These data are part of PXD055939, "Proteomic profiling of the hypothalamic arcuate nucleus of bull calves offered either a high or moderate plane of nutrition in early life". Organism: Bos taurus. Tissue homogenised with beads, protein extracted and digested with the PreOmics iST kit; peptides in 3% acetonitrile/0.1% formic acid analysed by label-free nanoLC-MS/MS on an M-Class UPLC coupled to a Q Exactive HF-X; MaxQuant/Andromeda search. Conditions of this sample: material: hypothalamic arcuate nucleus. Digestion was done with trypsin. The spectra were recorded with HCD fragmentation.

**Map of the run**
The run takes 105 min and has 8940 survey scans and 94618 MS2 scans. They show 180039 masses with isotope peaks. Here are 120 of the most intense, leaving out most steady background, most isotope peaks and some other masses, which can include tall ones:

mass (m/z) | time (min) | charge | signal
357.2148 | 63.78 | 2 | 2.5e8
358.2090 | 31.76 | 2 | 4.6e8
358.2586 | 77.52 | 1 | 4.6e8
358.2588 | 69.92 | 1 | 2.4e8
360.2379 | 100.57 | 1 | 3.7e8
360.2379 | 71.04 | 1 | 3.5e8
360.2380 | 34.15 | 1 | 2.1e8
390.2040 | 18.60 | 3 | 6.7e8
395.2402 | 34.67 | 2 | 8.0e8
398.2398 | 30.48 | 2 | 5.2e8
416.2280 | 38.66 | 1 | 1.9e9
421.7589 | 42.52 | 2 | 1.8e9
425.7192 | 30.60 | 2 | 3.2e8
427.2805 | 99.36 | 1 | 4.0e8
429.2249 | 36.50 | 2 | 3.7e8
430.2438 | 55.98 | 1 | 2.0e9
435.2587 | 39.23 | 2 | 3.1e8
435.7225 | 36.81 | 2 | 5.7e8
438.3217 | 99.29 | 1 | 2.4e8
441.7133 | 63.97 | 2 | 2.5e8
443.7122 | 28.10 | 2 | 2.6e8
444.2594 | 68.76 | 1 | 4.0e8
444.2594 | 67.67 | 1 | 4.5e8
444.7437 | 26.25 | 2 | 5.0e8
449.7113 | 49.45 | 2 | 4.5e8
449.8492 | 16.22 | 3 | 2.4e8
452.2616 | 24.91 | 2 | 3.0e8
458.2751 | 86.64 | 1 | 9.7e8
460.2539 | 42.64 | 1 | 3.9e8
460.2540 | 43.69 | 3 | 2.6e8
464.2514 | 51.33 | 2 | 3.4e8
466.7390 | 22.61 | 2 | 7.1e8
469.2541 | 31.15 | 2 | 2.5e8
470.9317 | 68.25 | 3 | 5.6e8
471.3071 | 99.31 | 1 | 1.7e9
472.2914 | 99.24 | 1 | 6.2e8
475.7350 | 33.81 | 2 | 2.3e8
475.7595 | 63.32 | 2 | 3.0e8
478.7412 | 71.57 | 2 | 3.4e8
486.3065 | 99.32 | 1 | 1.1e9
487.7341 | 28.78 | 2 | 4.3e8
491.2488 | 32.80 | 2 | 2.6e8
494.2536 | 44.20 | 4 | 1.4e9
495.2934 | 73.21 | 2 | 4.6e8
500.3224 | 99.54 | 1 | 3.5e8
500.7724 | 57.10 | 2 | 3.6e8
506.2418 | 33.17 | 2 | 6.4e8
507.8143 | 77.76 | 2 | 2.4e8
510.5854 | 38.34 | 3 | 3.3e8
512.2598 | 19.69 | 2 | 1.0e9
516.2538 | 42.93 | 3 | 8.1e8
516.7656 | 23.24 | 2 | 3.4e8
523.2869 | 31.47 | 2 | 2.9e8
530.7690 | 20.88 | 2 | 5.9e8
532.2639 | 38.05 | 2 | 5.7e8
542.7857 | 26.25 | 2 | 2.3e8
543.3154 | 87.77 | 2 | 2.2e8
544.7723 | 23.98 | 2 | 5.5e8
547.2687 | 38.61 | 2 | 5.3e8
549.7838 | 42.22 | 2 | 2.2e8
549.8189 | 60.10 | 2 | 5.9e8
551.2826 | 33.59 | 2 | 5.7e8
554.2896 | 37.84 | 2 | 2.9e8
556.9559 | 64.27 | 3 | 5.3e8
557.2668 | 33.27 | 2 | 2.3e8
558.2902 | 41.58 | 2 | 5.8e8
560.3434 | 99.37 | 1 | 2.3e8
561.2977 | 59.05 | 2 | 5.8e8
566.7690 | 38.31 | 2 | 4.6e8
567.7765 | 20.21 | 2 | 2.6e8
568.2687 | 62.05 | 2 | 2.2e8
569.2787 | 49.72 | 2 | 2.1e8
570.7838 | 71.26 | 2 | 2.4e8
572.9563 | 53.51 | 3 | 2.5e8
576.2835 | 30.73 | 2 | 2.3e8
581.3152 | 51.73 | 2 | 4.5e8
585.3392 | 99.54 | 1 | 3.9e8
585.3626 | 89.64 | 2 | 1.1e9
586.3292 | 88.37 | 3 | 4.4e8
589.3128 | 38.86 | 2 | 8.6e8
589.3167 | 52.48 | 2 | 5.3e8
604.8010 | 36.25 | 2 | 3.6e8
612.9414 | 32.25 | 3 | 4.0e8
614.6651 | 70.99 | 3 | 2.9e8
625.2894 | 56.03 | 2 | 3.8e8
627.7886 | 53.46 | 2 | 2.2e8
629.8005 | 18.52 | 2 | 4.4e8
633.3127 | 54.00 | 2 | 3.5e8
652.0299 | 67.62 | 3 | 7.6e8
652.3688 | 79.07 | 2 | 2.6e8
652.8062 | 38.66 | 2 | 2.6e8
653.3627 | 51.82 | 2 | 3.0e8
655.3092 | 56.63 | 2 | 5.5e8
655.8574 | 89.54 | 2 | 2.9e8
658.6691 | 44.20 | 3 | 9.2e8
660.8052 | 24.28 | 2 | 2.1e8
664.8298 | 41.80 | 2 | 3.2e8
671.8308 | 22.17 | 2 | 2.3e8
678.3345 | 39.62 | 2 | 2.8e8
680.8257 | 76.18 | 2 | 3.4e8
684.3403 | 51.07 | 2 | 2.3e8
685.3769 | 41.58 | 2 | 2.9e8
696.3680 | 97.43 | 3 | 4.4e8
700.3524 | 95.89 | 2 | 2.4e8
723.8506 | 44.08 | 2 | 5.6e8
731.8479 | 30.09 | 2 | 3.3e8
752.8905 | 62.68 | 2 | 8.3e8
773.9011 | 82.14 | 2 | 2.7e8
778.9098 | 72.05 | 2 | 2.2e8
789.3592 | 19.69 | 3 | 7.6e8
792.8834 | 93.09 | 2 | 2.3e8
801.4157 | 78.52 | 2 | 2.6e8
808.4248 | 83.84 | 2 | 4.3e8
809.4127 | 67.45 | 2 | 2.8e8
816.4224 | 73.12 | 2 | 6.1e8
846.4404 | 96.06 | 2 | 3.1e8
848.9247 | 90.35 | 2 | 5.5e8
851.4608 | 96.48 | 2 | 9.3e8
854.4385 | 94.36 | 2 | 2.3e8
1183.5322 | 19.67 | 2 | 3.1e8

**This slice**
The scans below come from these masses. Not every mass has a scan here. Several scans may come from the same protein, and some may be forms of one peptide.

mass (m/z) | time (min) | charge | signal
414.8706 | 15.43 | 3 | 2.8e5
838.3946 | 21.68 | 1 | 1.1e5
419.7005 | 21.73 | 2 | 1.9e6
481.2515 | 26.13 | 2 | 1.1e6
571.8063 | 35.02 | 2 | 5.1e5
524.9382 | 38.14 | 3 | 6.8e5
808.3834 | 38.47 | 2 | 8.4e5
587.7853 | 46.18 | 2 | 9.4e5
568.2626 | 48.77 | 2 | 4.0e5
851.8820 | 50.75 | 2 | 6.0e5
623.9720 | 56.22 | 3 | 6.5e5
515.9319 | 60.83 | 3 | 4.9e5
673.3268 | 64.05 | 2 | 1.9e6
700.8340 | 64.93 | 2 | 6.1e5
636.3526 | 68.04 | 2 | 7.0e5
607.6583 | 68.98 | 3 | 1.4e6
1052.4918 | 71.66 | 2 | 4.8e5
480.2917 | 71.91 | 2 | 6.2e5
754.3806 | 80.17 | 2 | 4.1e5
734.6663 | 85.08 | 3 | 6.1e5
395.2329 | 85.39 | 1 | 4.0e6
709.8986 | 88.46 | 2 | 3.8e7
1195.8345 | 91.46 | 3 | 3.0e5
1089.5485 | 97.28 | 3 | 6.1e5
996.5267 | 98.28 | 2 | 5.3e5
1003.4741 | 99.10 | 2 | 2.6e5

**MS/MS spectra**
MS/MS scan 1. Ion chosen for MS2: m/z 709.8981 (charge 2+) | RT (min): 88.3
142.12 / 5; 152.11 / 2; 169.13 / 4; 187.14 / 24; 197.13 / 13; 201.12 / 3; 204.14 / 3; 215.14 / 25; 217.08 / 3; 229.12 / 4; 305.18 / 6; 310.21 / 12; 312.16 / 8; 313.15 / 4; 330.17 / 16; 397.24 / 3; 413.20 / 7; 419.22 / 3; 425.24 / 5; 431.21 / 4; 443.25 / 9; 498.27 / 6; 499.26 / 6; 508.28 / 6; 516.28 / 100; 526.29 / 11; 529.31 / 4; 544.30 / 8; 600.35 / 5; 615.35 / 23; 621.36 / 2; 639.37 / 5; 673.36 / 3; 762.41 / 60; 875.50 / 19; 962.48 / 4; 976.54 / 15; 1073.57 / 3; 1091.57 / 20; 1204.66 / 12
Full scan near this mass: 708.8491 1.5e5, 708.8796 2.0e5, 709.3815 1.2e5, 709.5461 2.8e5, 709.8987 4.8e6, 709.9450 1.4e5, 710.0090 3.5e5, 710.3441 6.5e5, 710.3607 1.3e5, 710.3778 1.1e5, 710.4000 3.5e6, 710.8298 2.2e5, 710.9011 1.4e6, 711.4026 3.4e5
Assignments:
m/z 516.28: y_5
m/z 762.41: y_7
m/z 215.14: b_2
m/z 187.14: a_2
m/z 615.35: y_6
m/z 1091.57: y_10
m/z 875.50: y_8
m/z 330.17: internal TLD
m/z 976.54: y_9
m/z 197.13: b_2-H2O
m/z 310.21: b_3-H2O
m/z 1204.66: y_11
m/z 526.29: b_5-H2O
m/z 443.25: b_4
m/z 544.30: b_5
m/z 312.16: internal TLD-H2O
m/z 498.27: y_5-H2O
m/z 305.18: y_3
m/z 499.26: y_5-NH3
m/z 639.37: b_6-H2O
m/z 425.24: b_4-H2O
m/z 313.15: internal PNT
m/z 431.21: internal TLDT
m/z 229.12: internal LD
m/z 204.14: y_2
m/z 217.08: internal DT
m/z 1073.57: y_10-H2O
m/z 419.22: y_4
m/z 201.12: internal LD-CO
Match: LTLDTIFVPNTGK
ID confidence: secure
Source protein: Non-selective voltage-gated ion channel VDAC3 (VDAC3, Q9MZ13)

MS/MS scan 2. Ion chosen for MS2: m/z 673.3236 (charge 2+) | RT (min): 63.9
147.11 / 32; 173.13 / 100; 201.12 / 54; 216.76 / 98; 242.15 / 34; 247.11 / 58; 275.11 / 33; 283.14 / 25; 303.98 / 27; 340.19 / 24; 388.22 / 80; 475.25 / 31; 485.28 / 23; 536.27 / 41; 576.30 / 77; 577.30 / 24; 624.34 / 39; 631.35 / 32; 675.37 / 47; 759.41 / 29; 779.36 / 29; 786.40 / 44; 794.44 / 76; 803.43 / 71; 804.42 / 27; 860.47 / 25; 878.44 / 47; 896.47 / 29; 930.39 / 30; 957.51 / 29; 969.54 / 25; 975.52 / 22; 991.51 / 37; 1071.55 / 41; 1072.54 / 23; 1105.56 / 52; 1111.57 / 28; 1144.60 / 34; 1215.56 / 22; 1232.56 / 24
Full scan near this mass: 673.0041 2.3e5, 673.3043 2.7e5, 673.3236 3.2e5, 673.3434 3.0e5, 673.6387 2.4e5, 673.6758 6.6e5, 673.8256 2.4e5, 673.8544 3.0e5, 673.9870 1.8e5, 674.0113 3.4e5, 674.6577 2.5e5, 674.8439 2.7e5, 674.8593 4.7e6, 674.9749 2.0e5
Assignments: none
Match: unknown

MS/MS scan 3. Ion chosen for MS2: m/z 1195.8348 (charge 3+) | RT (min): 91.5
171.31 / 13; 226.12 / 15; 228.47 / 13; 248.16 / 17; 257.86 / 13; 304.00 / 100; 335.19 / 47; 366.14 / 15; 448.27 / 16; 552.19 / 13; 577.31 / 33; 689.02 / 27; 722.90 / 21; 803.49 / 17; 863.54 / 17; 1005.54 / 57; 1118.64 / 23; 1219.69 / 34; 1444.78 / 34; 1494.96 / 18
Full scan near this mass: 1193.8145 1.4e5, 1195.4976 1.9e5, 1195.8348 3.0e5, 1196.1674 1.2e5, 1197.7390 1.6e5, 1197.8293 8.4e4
Assignments:
m/z 1005.54: y_9
m/z 335.19: y_3
m/z 1219.69: y_11
m/z 1444.78: y_13
m/z 577.31: y_5
m/z 1118.64: y_10
m/z 722.90: y_13++
m/z 248.16: y_2
m/z 803.49: y_7
m/z 448.27: y_4
m/z 226.12: internal PQ
Match: EAEGAEEGGAEDEDDDEEM(ox)DPQTIDSLIELSTK selected as M+2
ID confidence: probable
Source protein: Neurosecretory protein VGF (VGF, P86435)

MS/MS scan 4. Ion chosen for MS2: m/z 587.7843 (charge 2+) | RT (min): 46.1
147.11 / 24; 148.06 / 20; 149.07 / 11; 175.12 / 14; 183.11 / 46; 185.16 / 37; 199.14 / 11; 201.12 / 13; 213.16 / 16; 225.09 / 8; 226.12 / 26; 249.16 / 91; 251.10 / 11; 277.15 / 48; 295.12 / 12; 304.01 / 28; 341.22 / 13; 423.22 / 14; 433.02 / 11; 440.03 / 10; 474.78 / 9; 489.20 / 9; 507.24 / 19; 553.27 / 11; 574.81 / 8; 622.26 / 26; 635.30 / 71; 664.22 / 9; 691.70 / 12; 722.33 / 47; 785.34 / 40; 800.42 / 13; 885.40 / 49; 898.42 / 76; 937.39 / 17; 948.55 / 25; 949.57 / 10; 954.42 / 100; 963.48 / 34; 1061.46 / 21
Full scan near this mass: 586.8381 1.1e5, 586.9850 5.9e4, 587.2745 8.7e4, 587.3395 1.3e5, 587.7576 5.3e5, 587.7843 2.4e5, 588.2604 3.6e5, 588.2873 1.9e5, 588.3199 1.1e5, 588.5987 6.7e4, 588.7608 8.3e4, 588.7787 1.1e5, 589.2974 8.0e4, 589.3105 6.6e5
Assignments:
m/z 249.16: a_2
m/z 898.42: y_8
m/z 277.15: b_2
m/z 785.34: y_7
m/z 622.26: y_6
m/z 147.11: y_1
m/z 507.24: y_5
Match: IYLYDTSDGK
ID confidence: secure
Source protein: Tudor and KH domain-containing protein (TDRKH, A0AAA9SM86)

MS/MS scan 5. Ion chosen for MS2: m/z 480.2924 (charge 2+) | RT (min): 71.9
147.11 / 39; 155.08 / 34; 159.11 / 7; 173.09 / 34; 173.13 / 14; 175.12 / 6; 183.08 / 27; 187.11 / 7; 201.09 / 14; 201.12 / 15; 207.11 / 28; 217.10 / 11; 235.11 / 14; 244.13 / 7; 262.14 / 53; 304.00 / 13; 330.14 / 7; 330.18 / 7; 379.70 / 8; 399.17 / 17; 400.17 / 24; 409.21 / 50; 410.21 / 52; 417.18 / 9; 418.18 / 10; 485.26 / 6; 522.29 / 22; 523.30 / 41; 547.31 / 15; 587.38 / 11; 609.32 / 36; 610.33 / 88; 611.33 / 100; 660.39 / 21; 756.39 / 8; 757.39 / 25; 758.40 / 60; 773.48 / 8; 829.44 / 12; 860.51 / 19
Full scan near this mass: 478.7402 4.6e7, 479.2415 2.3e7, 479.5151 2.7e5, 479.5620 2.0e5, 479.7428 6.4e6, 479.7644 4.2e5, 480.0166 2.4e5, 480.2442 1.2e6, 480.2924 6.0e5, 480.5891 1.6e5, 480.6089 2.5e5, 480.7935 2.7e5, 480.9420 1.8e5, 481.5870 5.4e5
Assignments:
m/z 147.11: y_1
m/z 660.39: y_6
m/z 860.51: y_8
m/z 547.31: y_5
m/z 773.48: y_7
m/z 159.11: a_2
m/z 187.11: b_2
Match: VSILASLEK
ID confidence: probable
Source protein: cAMP-dependent protein kinase type I-alpha regulatory subunit (PRKAR1B, A0AAF6DLL6)
Probably co-isolated: EAFSLFDK [z=2] - b_2 201.09, y_2 262.14, y_3 409.21, y_4 522.29, y_5 609.32, y_6 756.39

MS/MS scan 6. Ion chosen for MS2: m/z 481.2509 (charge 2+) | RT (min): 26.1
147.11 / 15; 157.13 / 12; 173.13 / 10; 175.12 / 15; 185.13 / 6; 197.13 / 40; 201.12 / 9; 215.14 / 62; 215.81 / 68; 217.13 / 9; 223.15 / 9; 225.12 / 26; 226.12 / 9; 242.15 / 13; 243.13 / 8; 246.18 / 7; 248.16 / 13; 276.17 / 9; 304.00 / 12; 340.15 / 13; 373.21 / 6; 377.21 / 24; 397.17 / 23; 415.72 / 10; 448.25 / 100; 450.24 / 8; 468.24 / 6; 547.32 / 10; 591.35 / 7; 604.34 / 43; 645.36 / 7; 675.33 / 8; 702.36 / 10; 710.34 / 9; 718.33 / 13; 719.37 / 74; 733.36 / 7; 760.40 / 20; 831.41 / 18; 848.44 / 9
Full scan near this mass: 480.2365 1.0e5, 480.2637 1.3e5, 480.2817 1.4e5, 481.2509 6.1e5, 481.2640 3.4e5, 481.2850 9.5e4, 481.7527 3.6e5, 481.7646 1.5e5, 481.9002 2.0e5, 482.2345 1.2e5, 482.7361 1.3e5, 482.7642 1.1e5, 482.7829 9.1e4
Assignments:
m/z 448.25: y_4
m/z 719.37: y_7
m/z 215.14: a_2
m/z 604.34: y_6
m/z 225.12: b_2-H2O
m/z 377.21: y_3
m/z 397.17: b_4-H2O
m/z 175.12: y_1
m/z 340.15: b_3-H2O
m/z 547.32: y_5
m/z 276.17: y_2
m/z 243.13: b_2
m/z 373.21: internal VATT
Match: EIDGVATTR
ID confidence: secure
Source protein: Receptor-type tyrosine-protein phosphatase delta (PTPRD, A0A3Q1LUB1)

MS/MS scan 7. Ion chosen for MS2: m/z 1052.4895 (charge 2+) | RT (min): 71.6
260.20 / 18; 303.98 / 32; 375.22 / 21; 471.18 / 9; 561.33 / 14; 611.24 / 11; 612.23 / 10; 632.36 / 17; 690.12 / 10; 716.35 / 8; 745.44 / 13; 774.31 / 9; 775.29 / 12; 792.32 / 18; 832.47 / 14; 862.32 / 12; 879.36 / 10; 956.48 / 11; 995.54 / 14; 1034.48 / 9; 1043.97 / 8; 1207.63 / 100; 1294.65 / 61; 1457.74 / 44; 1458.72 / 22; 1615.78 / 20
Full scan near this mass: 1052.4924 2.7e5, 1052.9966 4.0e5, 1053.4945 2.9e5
Assignments:
m/z 1207.63: y_11
m/z 1294.65: y_12
m/z 1457.74: y_13
m/z 375.22: y_3
m/z 1615.78: y_15
m/z 792.32: b_8-H2O
m/z 260.20: y_2
m/z 632.36: y_6
m/z 561.33: y_5
m/z 832.47: y_8
m/z 995.54: y_9
m/z 745.44: y_7
m/z 879.36: b_9-H2O
m/z 471.18: b_5-H2O
m/z 1043.97: prec-NH3++
Match: GTTNDGTYSPDYSLASVDLK
ID confidence: secure
Source protein: Dual specificity calcium/calmodulin-dependent 3',5'-cyclic nucleotide phosphodiesterase 1A (PDE1A, P14100)

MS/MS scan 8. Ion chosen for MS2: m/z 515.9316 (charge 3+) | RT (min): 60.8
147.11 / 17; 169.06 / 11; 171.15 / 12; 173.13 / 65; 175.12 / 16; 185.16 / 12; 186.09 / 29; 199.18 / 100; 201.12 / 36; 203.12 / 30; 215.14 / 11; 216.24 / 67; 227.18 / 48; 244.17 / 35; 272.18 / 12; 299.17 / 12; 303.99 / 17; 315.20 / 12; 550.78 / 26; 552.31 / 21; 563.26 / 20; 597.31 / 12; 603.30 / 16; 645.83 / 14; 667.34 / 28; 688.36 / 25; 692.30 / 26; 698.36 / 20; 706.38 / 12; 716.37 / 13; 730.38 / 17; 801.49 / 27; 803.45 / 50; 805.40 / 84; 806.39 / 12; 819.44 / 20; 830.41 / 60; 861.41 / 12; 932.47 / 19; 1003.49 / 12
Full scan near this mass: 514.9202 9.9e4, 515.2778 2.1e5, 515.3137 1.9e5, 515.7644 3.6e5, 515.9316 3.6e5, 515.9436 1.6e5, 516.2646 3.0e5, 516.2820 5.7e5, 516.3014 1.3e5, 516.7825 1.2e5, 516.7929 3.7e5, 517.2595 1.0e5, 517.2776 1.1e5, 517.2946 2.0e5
Assignments:
m/z 830.41: b_8-H2O
m/z 186.09: b_2
m/z 550.78: y_10++
m/z 698.36: y_6
m/z 932.47: y_8
m/z 175.12: y_1
m/z 861.41: y_7
m/z 1003.49: y_9
m/z 597.31: y_5
m/z 299.17: b_3
m/z 169.06: b_2-NH3
Match: ANLFPAAYTGVHER
ID confidence: secure
Source protein: Nucleoside diphosphate kinase (NME3, A5PK70)

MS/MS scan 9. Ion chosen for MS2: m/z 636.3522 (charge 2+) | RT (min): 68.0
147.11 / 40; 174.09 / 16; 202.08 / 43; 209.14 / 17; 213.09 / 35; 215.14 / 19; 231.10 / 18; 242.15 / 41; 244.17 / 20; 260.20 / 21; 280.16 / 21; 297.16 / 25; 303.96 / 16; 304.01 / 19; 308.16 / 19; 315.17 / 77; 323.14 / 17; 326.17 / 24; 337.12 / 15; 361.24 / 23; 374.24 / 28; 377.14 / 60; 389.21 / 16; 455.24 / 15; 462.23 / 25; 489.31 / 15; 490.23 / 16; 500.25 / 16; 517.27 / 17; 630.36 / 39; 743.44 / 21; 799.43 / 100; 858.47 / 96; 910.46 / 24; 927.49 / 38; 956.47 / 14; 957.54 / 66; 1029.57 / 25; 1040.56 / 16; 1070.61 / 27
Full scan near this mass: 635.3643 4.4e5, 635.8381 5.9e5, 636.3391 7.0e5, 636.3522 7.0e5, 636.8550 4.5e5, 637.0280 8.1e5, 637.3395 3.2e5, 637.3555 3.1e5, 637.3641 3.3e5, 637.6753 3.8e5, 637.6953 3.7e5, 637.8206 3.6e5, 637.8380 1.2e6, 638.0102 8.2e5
Assignments:
m/z 858.47: y_7
m/z 315.17: b_3
m/z 957.54: y_8
m/z 202.08: b_2
m/z 242.15: internal IQ
m/z 147.11: y_1
m/z 630.36: y_5
m/z 1070.61: y_9
m/z 297.16: b_3-H2O
m/z 743.44: y_6
m/z 517.27: y_4
m/z 389.21: y_3
m/z 174.09: a_2
m/z 500.25: y_4-NH3
Match: NSLVDIIQQNK
ID confidence: secure
Source protein: Dual specificity calcium/calmodulin-dependent 3',5'-cyclic nucleotide phosphodiesterase 1A (PDE1A, P14100)
Probably co-isolated: ETLQYFQTLK [z=2] - b_2 231.10, y_2 260.20, y_3 361.24, y_4 489.31, y_6 799.43, y_7 927.49

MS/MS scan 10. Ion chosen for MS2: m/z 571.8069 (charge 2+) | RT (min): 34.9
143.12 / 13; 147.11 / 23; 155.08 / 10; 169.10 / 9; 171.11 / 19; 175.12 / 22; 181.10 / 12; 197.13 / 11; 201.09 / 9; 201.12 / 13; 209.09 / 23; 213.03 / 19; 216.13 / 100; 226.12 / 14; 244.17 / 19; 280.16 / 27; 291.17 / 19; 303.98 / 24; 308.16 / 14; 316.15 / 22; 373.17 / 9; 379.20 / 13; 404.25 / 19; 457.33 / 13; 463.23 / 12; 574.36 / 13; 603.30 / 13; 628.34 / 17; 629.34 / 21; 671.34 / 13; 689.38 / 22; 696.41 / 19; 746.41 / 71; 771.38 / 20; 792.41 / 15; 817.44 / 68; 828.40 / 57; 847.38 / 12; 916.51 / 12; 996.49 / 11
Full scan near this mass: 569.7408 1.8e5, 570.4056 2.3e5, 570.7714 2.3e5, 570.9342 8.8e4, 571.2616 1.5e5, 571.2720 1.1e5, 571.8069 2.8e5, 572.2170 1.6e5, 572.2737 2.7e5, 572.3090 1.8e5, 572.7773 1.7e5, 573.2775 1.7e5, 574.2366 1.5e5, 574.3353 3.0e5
Assignments:
m/z 216.13: y_2-H2O
m/z 746.41: y_8
m/z 817.44: y_9
m/z 147.11: y_1
m/z 209.09: b_2-H2O
m/z 171.11: internal VA
m/z 291.17: y_3
m/z 404.25: y_4
m/z 308.16: b_3-H2O
m/z 574.36: y_6
m/z 379.20: b_4-H2O
m/z 143.12: internal VA-CO
m/z 916.51: y_10
m/z 197.13: internal PV
Match: EPVAGDAVLGSK
ID confidence: secure
Source protein: Neurosecretory protein VGF (VGF, P86435)

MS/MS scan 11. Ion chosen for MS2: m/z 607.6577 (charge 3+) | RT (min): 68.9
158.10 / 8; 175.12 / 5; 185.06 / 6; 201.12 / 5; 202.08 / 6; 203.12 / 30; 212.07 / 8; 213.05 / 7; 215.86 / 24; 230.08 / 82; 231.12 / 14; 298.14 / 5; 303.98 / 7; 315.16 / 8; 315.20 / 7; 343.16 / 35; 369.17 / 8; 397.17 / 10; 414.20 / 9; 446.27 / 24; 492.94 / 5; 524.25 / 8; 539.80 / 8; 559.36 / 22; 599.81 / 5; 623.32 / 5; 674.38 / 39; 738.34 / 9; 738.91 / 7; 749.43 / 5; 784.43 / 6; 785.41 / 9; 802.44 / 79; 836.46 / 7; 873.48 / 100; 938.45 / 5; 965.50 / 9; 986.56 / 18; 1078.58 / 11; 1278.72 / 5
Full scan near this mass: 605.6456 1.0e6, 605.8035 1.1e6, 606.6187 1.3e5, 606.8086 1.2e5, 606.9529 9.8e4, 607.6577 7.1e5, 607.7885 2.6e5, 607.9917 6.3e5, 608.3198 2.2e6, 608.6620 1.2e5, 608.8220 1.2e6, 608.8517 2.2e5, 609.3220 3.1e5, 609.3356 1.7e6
Assignments:
m/z 203.12: a_2
m/z 231.12: b_2
m/z 1078.58: y_10
m/z 965.50: y_9
m/z 539.80: y_10++
m/z 836.46: y_8
m/z 315.20: y_3
m/z 738.91: y_14++
m/z 749.43: y_7
m/z 492.94: y_14+++
m/z 201.12: y_2-NH3
Match: MVNPTTVLESPHSLPAK
ID confidence: secure
Source protein: E3 ubiquitin-protein ligase HUWE1 (HUWE1, A0AAA9SGA6)
Probably co-isolated: DNLAQDLGTLR [z=2] - y_1 175.12, b_2 230.08, b_3 343.16, b_4 414.20, y_4 446.27, y_5 559.36, y_6 674.38, y_7 802.44, y_8 873.48, y_9 986.56

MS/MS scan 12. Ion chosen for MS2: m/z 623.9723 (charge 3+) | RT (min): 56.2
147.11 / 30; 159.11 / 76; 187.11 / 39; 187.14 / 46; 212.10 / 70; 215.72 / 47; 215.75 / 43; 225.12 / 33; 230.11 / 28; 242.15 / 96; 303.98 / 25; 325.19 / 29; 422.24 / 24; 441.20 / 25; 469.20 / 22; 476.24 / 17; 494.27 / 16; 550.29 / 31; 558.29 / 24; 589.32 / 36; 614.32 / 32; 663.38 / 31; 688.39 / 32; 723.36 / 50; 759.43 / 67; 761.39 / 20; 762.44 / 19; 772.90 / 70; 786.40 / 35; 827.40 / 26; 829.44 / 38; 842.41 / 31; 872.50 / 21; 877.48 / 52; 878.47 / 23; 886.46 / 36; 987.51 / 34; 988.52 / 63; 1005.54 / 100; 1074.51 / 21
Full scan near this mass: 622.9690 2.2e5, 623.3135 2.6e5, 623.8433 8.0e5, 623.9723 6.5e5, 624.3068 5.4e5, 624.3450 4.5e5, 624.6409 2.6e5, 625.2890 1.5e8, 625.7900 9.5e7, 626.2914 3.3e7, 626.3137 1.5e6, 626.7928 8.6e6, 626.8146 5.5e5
Assignments:
m/z 159.11: a_2
m/z 187.11: b_2
m/z 842.41: y_15++
m/z 147.11: y_1
m/z 1074.51: y_10
m/z 494.27: b_5-H2O
Match: SVLPDHFSPENVNDTAK
ID confidence: uncertain
Source protein: VPS35 endosomal protein-sorting factor-like (VPS35L, A0ABI0NJF3), if the peptide is right
Probably co-isolated: EEDIAVLAEEK [z=2] - y_4 476.24, y_5 589.32, y_6 688.39, y_7 759.43

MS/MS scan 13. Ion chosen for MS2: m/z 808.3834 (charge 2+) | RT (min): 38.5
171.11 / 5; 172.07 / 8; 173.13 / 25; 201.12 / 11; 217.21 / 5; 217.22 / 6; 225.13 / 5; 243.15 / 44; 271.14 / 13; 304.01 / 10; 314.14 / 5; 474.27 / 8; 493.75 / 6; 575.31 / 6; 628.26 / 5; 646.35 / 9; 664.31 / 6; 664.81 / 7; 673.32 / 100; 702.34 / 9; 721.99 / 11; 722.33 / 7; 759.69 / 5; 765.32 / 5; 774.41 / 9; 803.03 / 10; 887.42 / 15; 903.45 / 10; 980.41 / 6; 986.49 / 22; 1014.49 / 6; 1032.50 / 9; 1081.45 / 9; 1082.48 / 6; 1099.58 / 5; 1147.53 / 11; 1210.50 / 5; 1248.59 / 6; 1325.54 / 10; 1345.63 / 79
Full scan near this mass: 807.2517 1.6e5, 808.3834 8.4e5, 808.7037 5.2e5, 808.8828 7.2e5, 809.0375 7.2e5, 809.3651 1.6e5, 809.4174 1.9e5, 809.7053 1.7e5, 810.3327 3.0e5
Assignments:
m/z 673.32: y_12++
m/z 1345.63: y_12
m/z 243.15: a_4
m/z 271.14: b_4
m/z 1147.53: y_10
m/z 903.45: y_8
m/z 774.41: y_7
m/z 1032.50: y_9
m/z 646.35: y_6
m/z 172.07: b_3
m/z 474.27: y_4
m/z 664.81: y_12-NH3++
m/z 575.31: y_5
m/z 1014.49: y_9-H2O
m/z 664.31: y_12-H2O++
m/z 1248.59: y_11
m/z 314.14: internal PTD
m/z 171.11: internal GL
Match: GGGVPTDEEQATGLER
ID confidence: secure
Source protein: Cytochrome c oxidase subunit 5B, mitochondrial (COX5B, P00428)

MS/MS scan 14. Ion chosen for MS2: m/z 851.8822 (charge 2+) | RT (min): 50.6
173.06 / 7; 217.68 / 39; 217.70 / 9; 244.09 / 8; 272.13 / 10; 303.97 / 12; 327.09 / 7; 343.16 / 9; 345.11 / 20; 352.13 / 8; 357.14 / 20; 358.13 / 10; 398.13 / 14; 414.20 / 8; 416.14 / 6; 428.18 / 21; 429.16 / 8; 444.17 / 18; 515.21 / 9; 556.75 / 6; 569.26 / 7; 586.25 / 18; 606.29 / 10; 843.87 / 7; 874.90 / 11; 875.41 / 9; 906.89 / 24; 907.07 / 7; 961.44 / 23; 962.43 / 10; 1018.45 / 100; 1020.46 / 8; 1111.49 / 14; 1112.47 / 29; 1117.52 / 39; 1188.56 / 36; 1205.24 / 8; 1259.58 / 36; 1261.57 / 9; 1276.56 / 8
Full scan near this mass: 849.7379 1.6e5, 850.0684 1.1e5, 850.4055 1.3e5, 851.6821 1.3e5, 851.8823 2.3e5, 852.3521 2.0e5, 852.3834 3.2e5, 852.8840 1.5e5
Assignments:
m/z 1018.45: y_9
m/z 1117.52: y_10
m/z 1188.56: y_11
m/z 1259.58: y_12
m/z 961.44: y_8
m/z 345.11: b_4
m/z 444.17: b_5
m/z 586.25: b_7
m/z 272.13: internal GDV
m/z 606.29: y_5
m/z 515.21: b_6
m/z 343.16: internal GDVA
m/z 327.09: b_4-H2O
m/z 173.06: b_2
Match: GDGDVAAVGPEEGSWEK
ID confidence: secure
Source protein: Tudor and KH domain-containing protein (TDRKH, A0AAA9SM86)

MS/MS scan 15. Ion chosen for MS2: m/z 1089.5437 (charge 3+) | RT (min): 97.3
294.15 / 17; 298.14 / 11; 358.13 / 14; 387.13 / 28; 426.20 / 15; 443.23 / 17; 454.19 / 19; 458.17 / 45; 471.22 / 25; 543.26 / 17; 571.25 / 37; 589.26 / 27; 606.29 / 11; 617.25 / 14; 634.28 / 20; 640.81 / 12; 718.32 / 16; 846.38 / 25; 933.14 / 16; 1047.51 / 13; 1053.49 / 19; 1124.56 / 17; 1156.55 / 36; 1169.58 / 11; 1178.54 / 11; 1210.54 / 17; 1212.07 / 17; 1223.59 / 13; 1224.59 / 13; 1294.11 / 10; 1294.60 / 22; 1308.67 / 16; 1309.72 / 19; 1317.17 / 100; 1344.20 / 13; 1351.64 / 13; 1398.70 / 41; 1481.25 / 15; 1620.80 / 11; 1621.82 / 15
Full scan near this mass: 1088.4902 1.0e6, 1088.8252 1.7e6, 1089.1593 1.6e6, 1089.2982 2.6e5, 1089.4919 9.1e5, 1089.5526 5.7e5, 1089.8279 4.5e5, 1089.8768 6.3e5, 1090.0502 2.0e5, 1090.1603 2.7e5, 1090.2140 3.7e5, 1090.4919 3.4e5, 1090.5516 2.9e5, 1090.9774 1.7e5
Assignments:
m/z 1317.17: y_23++
m/z 1398.70: y_24++
m/z 471.22: b_5
m/z 634.28: b_6
m/z 454.19: b_5-NH3
m/z 443.23: a_5
m/z 617.25: b_6-NH3
m/z 358.13: b_4
m/z 606.29: a_6
m/z 298.14: internal PAE
Match: GGENIYPAELEDFFHTHPQVQEVQVVGVK
ID confidence: uncertain
Source protein: Medium-chain acyl-CoA ligase ACSF2, mitochondrial (ACSF2, Q17QJ1), if the peptide is right

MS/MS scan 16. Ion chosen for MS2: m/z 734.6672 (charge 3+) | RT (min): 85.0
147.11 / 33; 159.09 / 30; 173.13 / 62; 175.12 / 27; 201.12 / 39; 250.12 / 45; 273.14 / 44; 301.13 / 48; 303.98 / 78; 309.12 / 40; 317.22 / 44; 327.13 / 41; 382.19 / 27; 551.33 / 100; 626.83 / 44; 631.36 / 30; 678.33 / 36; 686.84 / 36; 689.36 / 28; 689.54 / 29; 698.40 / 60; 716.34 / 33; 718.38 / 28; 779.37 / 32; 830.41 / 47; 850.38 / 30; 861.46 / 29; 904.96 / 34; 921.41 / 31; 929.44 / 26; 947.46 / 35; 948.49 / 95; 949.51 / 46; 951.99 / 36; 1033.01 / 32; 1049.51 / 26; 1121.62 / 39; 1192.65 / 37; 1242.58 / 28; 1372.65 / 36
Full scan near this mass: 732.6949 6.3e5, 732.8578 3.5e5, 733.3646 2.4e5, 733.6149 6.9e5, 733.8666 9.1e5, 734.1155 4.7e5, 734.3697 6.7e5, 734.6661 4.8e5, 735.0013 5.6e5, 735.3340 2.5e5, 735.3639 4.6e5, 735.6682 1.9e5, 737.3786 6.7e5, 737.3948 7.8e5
Assignments:
m/z 551.33: y_5
m/z 948.49: y_8
m/z 698.40: y_6
m/z 317.22: y_3
m/z 327.13: b_3-H2O
m/z 147.11: y_1
m/z 779.37: y_13++
m/z 861.46: y_7
m/z 382.19: internal FPH
Match: ESQGNESDLFM(ox)SYFPHGLK
ID confidence: secure
Source protein: Macrophage-capping protein (CAPG, Q865V6)

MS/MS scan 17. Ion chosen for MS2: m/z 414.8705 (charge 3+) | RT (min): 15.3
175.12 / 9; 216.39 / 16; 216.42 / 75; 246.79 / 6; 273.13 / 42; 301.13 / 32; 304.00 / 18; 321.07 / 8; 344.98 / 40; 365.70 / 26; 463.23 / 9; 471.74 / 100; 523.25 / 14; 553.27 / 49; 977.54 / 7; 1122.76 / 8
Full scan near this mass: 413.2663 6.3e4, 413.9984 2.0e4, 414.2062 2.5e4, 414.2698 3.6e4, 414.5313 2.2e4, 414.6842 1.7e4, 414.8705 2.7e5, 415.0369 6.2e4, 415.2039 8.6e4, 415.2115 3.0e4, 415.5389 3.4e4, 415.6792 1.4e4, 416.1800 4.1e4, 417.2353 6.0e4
Assignments:
m/z 471.74: y_8++
m/z 553.27: y_9++
m/z 273.13: a_2
m/z 301.13: b_2
m/z 365.70: y_6++
m/z 175.12: y_1
m/z 463.23: y_8-NH3++
Match: HYPDREAQAR
ID confidence: probable
Source protein: Neurosecretory protein VGF (VGF, P86435)

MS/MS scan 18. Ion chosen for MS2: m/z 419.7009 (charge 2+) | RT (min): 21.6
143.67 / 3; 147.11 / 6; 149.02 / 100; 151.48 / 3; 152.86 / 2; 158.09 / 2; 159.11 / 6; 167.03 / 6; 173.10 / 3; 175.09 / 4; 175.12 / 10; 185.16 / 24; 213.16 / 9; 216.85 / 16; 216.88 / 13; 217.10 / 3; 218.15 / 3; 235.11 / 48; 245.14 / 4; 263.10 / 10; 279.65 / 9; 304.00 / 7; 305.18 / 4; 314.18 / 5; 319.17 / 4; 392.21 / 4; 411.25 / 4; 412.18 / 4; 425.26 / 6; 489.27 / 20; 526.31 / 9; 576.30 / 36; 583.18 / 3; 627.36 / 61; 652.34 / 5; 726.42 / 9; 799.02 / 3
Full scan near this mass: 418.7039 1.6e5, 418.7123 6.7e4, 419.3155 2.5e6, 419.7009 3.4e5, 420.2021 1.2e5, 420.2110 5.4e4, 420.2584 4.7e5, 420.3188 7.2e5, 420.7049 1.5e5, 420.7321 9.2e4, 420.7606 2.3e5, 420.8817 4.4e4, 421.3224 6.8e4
Assignments:
m/z 235.11: a_2
m/z 576.30: y_6
m/z 489.27: y_5
m/z 263.10: b_2
m/z 279.65: y_6-H2O++
m/z 147.11: y_1
m/z 305.18: y_3
m/z 392.21: y_4
m/z 245.14: y_5++
m/z 218.15: y_2
Match: DFSPSSAK
ID confidence: secure
Source protein: Neurosecretory protein VGF (VGF, P86435)

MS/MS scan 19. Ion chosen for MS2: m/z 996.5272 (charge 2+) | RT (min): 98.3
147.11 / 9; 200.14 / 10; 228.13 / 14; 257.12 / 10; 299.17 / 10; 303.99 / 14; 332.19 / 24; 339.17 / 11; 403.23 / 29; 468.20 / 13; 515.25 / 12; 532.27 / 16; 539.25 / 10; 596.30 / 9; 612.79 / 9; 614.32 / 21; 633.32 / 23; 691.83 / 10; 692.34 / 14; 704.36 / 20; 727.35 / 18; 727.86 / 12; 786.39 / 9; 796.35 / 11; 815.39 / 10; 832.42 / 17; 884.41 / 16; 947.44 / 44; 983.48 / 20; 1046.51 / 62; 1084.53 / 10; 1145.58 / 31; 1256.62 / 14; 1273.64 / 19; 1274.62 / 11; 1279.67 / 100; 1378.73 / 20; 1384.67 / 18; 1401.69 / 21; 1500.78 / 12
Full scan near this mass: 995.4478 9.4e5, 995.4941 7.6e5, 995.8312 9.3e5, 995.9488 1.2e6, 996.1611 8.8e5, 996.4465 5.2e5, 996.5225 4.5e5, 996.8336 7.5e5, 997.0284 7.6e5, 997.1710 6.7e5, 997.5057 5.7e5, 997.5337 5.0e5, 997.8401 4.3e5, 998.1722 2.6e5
Assignments:
m/z 1279.67: y_11
m/z 614.32: b_6
m/z 1378.73: y_12
m/z 515.25: b_5
m/z 299.17: b_3
m/z 596.30: b_6-H2O
Match: AVQTDVVPYSPAFSELLR
ID confidence: uncertain
Source protein: Syntabulin (SYBU, A0AAA9SQA3), if the peptide is right

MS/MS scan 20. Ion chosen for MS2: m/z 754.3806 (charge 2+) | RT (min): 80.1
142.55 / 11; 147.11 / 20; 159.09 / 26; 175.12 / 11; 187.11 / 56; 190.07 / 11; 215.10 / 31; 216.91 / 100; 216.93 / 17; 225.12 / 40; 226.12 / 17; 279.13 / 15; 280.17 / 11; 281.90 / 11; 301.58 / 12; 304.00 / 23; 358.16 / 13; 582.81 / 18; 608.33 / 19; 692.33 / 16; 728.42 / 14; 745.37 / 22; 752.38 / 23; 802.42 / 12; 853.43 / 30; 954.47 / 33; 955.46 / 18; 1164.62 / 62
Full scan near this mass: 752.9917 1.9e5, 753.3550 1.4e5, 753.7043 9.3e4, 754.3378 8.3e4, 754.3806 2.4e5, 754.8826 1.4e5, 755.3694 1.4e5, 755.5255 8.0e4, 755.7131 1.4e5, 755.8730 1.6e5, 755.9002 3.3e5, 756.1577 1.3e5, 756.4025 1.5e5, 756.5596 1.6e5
Assignments:
m/z 1164.62: y_10
m/z 187.11: a_2
m/z 954.47: y_8
m/z 215.10: b_2
m/z 853.43: y_7
m/z 752.38: y_6
m/z 745.37: prec-H2O++
m/z 147.11: y_1
m/z 582.81: y_10++
Match: DVEPLTTLEFSEK
ID confidence: secure
Source protein: Receptor-type tyrosine-protein phosphatase delta (PTPRD, A0A3Q1LUB1)

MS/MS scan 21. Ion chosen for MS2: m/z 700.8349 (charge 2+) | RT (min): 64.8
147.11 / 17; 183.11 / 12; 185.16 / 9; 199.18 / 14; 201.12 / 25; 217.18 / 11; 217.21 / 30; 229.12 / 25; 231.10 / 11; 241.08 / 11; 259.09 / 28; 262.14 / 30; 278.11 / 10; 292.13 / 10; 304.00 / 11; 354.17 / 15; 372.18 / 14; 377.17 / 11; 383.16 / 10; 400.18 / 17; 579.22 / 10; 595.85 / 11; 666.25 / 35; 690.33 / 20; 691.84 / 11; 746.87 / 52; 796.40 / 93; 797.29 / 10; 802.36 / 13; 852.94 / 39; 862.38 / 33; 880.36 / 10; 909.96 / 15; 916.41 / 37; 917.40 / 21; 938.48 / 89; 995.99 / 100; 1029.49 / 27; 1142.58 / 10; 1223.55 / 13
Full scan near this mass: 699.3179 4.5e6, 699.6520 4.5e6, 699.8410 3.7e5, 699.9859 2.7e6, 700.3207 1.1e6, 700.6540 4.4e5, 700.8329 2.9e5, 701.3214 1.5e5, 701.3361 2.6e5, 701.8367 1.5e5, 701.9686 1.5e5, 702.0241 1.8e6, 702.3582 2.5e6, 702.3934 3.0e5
Assignments:
m/z 916.41: y_7
m/z 259.09: b_2
m/z 1029.49: y_8
m/z 147.11: y_1
m/z 354.17: b_3-H2O
m/z 372.18: b_3
m/z 802.36: y_6
m/z 231.10: a_2
m/z 241.08: b_2-H2O
m/z 1142.58: y_9
Match: EEIINYEFDTK
ID confidence: secure
Source protein: Histocompatibility minor 13 (HM13, A0AAA9RYE6)

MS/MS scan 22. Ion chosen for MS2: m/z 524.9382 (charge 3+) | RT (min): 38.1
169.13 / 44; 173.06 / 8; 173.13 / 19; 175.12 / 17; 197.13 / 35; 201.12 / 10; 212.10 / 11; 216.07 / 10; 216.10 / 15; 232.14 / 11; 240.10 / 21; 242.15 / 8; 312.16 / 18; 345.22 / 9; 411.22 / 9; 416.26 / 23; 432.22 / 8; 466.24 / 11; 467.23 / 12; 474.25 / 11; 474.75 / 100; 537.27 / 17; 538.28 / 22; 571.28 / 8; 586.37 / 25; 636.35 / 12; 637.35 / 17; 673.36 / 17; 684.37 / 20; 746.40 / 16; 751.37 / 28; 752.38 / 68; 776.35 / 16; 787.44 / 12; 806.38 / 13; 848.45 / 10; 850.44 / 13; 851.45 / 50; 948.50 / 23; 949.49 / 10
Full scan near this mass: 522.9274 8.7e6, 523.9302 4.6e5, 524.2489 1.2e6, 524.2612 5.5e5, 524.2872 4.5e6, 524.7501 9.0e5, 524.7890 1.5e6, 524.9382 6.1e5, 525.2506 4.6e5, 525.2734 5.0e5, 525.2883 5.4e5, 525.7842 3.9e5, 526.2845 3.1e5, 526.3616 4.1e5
Assignments:
m/z 684.37: b_6
m/z 175.12: y_1
m/z 776.35: y_8
m/z 467.23: b_4-NH3
m/z 466.24: b_4-H2O
m/z 571.28: b_5
m/z 432.22: y_4
Match: RPETSLLGGTEAGER
ID confidence: probable
Source protein: Neurosecretory protein VGF (VGF, P86435)
Probably co-isolated: VPVDVAYQR [z=2] - b_2 197.13, b_4 411.22, y_4 537.27, y_5 636.35, y_6 751.37, y_7 850.44

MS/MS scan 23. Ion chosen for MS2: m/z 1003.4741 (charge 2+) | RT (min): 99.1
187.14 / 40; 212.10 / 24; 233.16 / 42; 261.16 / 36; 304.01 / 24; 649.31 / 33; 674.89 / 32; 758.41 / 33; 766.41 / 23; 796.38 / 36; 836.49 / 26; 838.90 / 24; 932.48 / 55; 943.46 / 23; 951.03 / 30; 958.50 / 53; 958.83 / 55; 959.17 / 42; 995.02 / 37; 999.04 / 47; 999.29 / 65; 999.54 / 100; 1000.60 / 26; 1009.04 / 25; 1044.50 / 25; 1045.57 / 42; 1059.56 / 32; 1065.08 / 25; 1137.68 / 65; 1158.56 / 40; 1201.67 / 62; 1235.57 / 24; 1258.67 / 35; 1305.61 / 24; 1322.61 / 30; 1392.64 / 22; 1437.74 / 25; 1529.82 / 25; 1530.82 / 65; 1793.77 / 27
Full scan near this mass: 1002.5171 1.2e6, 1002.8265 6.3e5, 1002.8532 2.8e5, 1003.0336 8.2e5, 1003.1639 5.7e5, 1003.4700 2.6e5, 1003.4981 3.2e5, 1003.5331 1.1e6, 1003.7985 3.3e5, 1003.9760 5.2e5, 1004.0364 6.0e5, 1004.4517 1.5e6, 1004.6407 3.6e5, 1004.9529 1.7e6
Assignments:
m/z 1322.61: y_13
m/z 838.90: y_16++
m/z 1235.57: y_12
Match: TDLPAWSAAMDAGLEAMQK
ID confidence: uncertain
Source protein: Triokinase/FMN cyclase (TKFC, Q58DK4), if the peptide is right

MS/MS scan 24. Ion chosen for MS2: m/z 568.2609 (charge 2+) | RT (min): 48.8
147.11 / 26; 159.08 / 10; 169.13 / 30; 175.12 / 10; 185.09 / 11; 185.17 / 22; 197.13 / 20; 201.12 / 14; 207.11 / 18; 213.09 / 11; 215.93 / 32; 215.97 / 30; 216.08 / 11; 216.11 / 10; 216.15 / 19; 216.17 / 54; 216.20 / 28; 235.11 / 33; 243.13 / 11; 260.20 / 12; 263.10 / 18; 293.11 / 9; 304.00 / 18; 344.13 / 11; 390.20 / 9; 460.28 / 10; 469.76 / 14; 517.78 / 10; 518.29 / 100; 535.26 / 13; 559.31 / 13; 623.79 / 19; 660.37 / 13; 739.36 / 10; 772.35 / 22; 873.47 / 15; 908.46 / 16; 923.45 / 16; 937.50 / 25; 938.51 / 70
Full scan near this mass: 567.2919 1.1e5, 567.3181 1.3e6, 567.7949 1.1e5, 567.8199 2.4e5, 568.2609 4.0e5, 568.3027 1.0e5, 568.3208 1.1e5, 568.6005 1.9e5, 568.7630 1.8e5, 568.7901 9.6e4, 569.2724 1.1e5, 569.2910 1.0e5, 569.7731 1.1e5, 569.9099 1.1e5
Assignments:
m/z 235.11: b_2
m/z 147.11: y_1
m/z 207.11: a_2
m/z 260.20: y_2
m/z 460.28: y_4
Match: YAM(ox)M(ox)FAELK
ID confidence: probable
Source protein: E3 ubiquitin-protein ligase HUWE1 (HUWE1, A0AAA9SGA6)

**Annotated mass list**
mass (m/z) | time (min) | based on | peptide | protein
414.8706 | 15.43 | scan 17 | HYPDREAQAR | VGF
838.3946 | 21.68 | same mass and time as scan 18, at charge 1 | DFSPSSAK | VGF
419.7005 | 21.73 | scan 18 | DFSPSSAK | VGF
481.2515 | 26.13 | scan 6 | EIDGVATTR | PTPRD
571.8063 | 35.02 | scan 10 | EPVAGDAVLGSK | VGF
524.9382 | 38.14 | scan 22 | RPETSLLGGTEAGER | VGF
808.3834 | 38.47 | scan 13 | GGGVPTDEEQATGLER | COX5B
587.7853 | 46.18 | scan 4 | IYLYDTSDGK | TDRKH
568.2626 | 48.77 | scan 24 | YAM(ox)M(ox)FAELK | HUWE1
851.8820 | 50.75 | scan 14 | GDGDVAAVGPEEGSWEK | TDRKH
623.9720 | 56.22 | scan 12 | SVLPDHFSPENVNDTAK (uncertain) | VPS35L, if the peptide is right
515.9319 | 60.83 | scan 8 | ANLFPAAYTGVHER | NME3
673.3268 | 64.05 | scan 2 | not assigned | -
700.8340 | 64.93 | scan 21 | EEIINYEFDTK | HM13
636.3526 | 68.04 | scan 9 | NSLVDIIQQNK | PDE1A
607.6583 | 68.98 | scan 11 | MVNPTTVLESPHSLPAK | HUWE1
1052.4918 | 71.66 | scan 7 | GTTNDGTYSPDYSLASVDLK | PDE1A
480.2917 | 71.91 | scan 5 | VSILASLEK | PRKAR1B
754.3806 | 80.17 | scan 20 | DVEPLTTLEFSEK | PTPRD
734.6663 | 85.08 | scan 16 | ESQGNESDLFM(ox)SYFPHGLK | CAPG
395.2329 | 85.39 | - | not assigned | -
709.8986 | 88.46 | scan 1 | LTLDTIFVPNTGK | VDAC3
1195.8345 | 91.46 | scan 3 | EAEGAEEGGAEDEDDDEEM(ox)DPQTIDSLIELSTK selected as M+2 | VGF
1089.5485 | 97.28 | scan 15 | GGENIYPAELEDFFHTHPQVQEVQVVGVK (uncertain) | ACSF2, if the peptide is right
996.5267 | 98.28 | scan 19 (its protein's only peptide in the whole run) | AVQTDVVPYSPAFSELLR (uncertain) | SYBU, if the peptide is right (rests on one peptide)
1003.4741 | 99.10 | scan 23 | TDLPAWSAAMDAGLEAMQK (uncertain) | TKFC, if the peptide is right

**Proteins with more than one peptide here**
- Scans 3, 10, 17, 18 and 22: 5 peptides of Neurosecretory protein VGF (VGF, P86435). These scans cover residues 42-53, 169-176, 281-295, 432-464 and 578-587 of its 618 residues.
- Scans 4 and 14: 2 peptides of Tudor and KH domain-containing protein (TDRKH, A0AAA9SM86). These scans cover residues 257-273 and 486-495 of its 577 residues.
- Scans 6 and 20: 2 peptides of Receptor-type tyrosine-protein phosphatase delta (PTPRD, A0A3Q1LUB1). These scans cover residues 369-377 and 864-876 of its 1912 residues.
- Scans 7 and 9: 2 peptides of Dual specificity calcium/calmodulin-dependent 3',5'-cyclic nucleotide phosphodiesterase 1A (PDE1A, P14100). These scans cover residues 465-484 and 488-498 of its 530 residues.
- Scans 11 and 24: 2 peptides of E3 ubiquitin-protein ligase HUWE1 (HUWE1, A0AAA9SGA6). These scans cover residues 1258-1274 and 1840-1848 of its 4424 residues.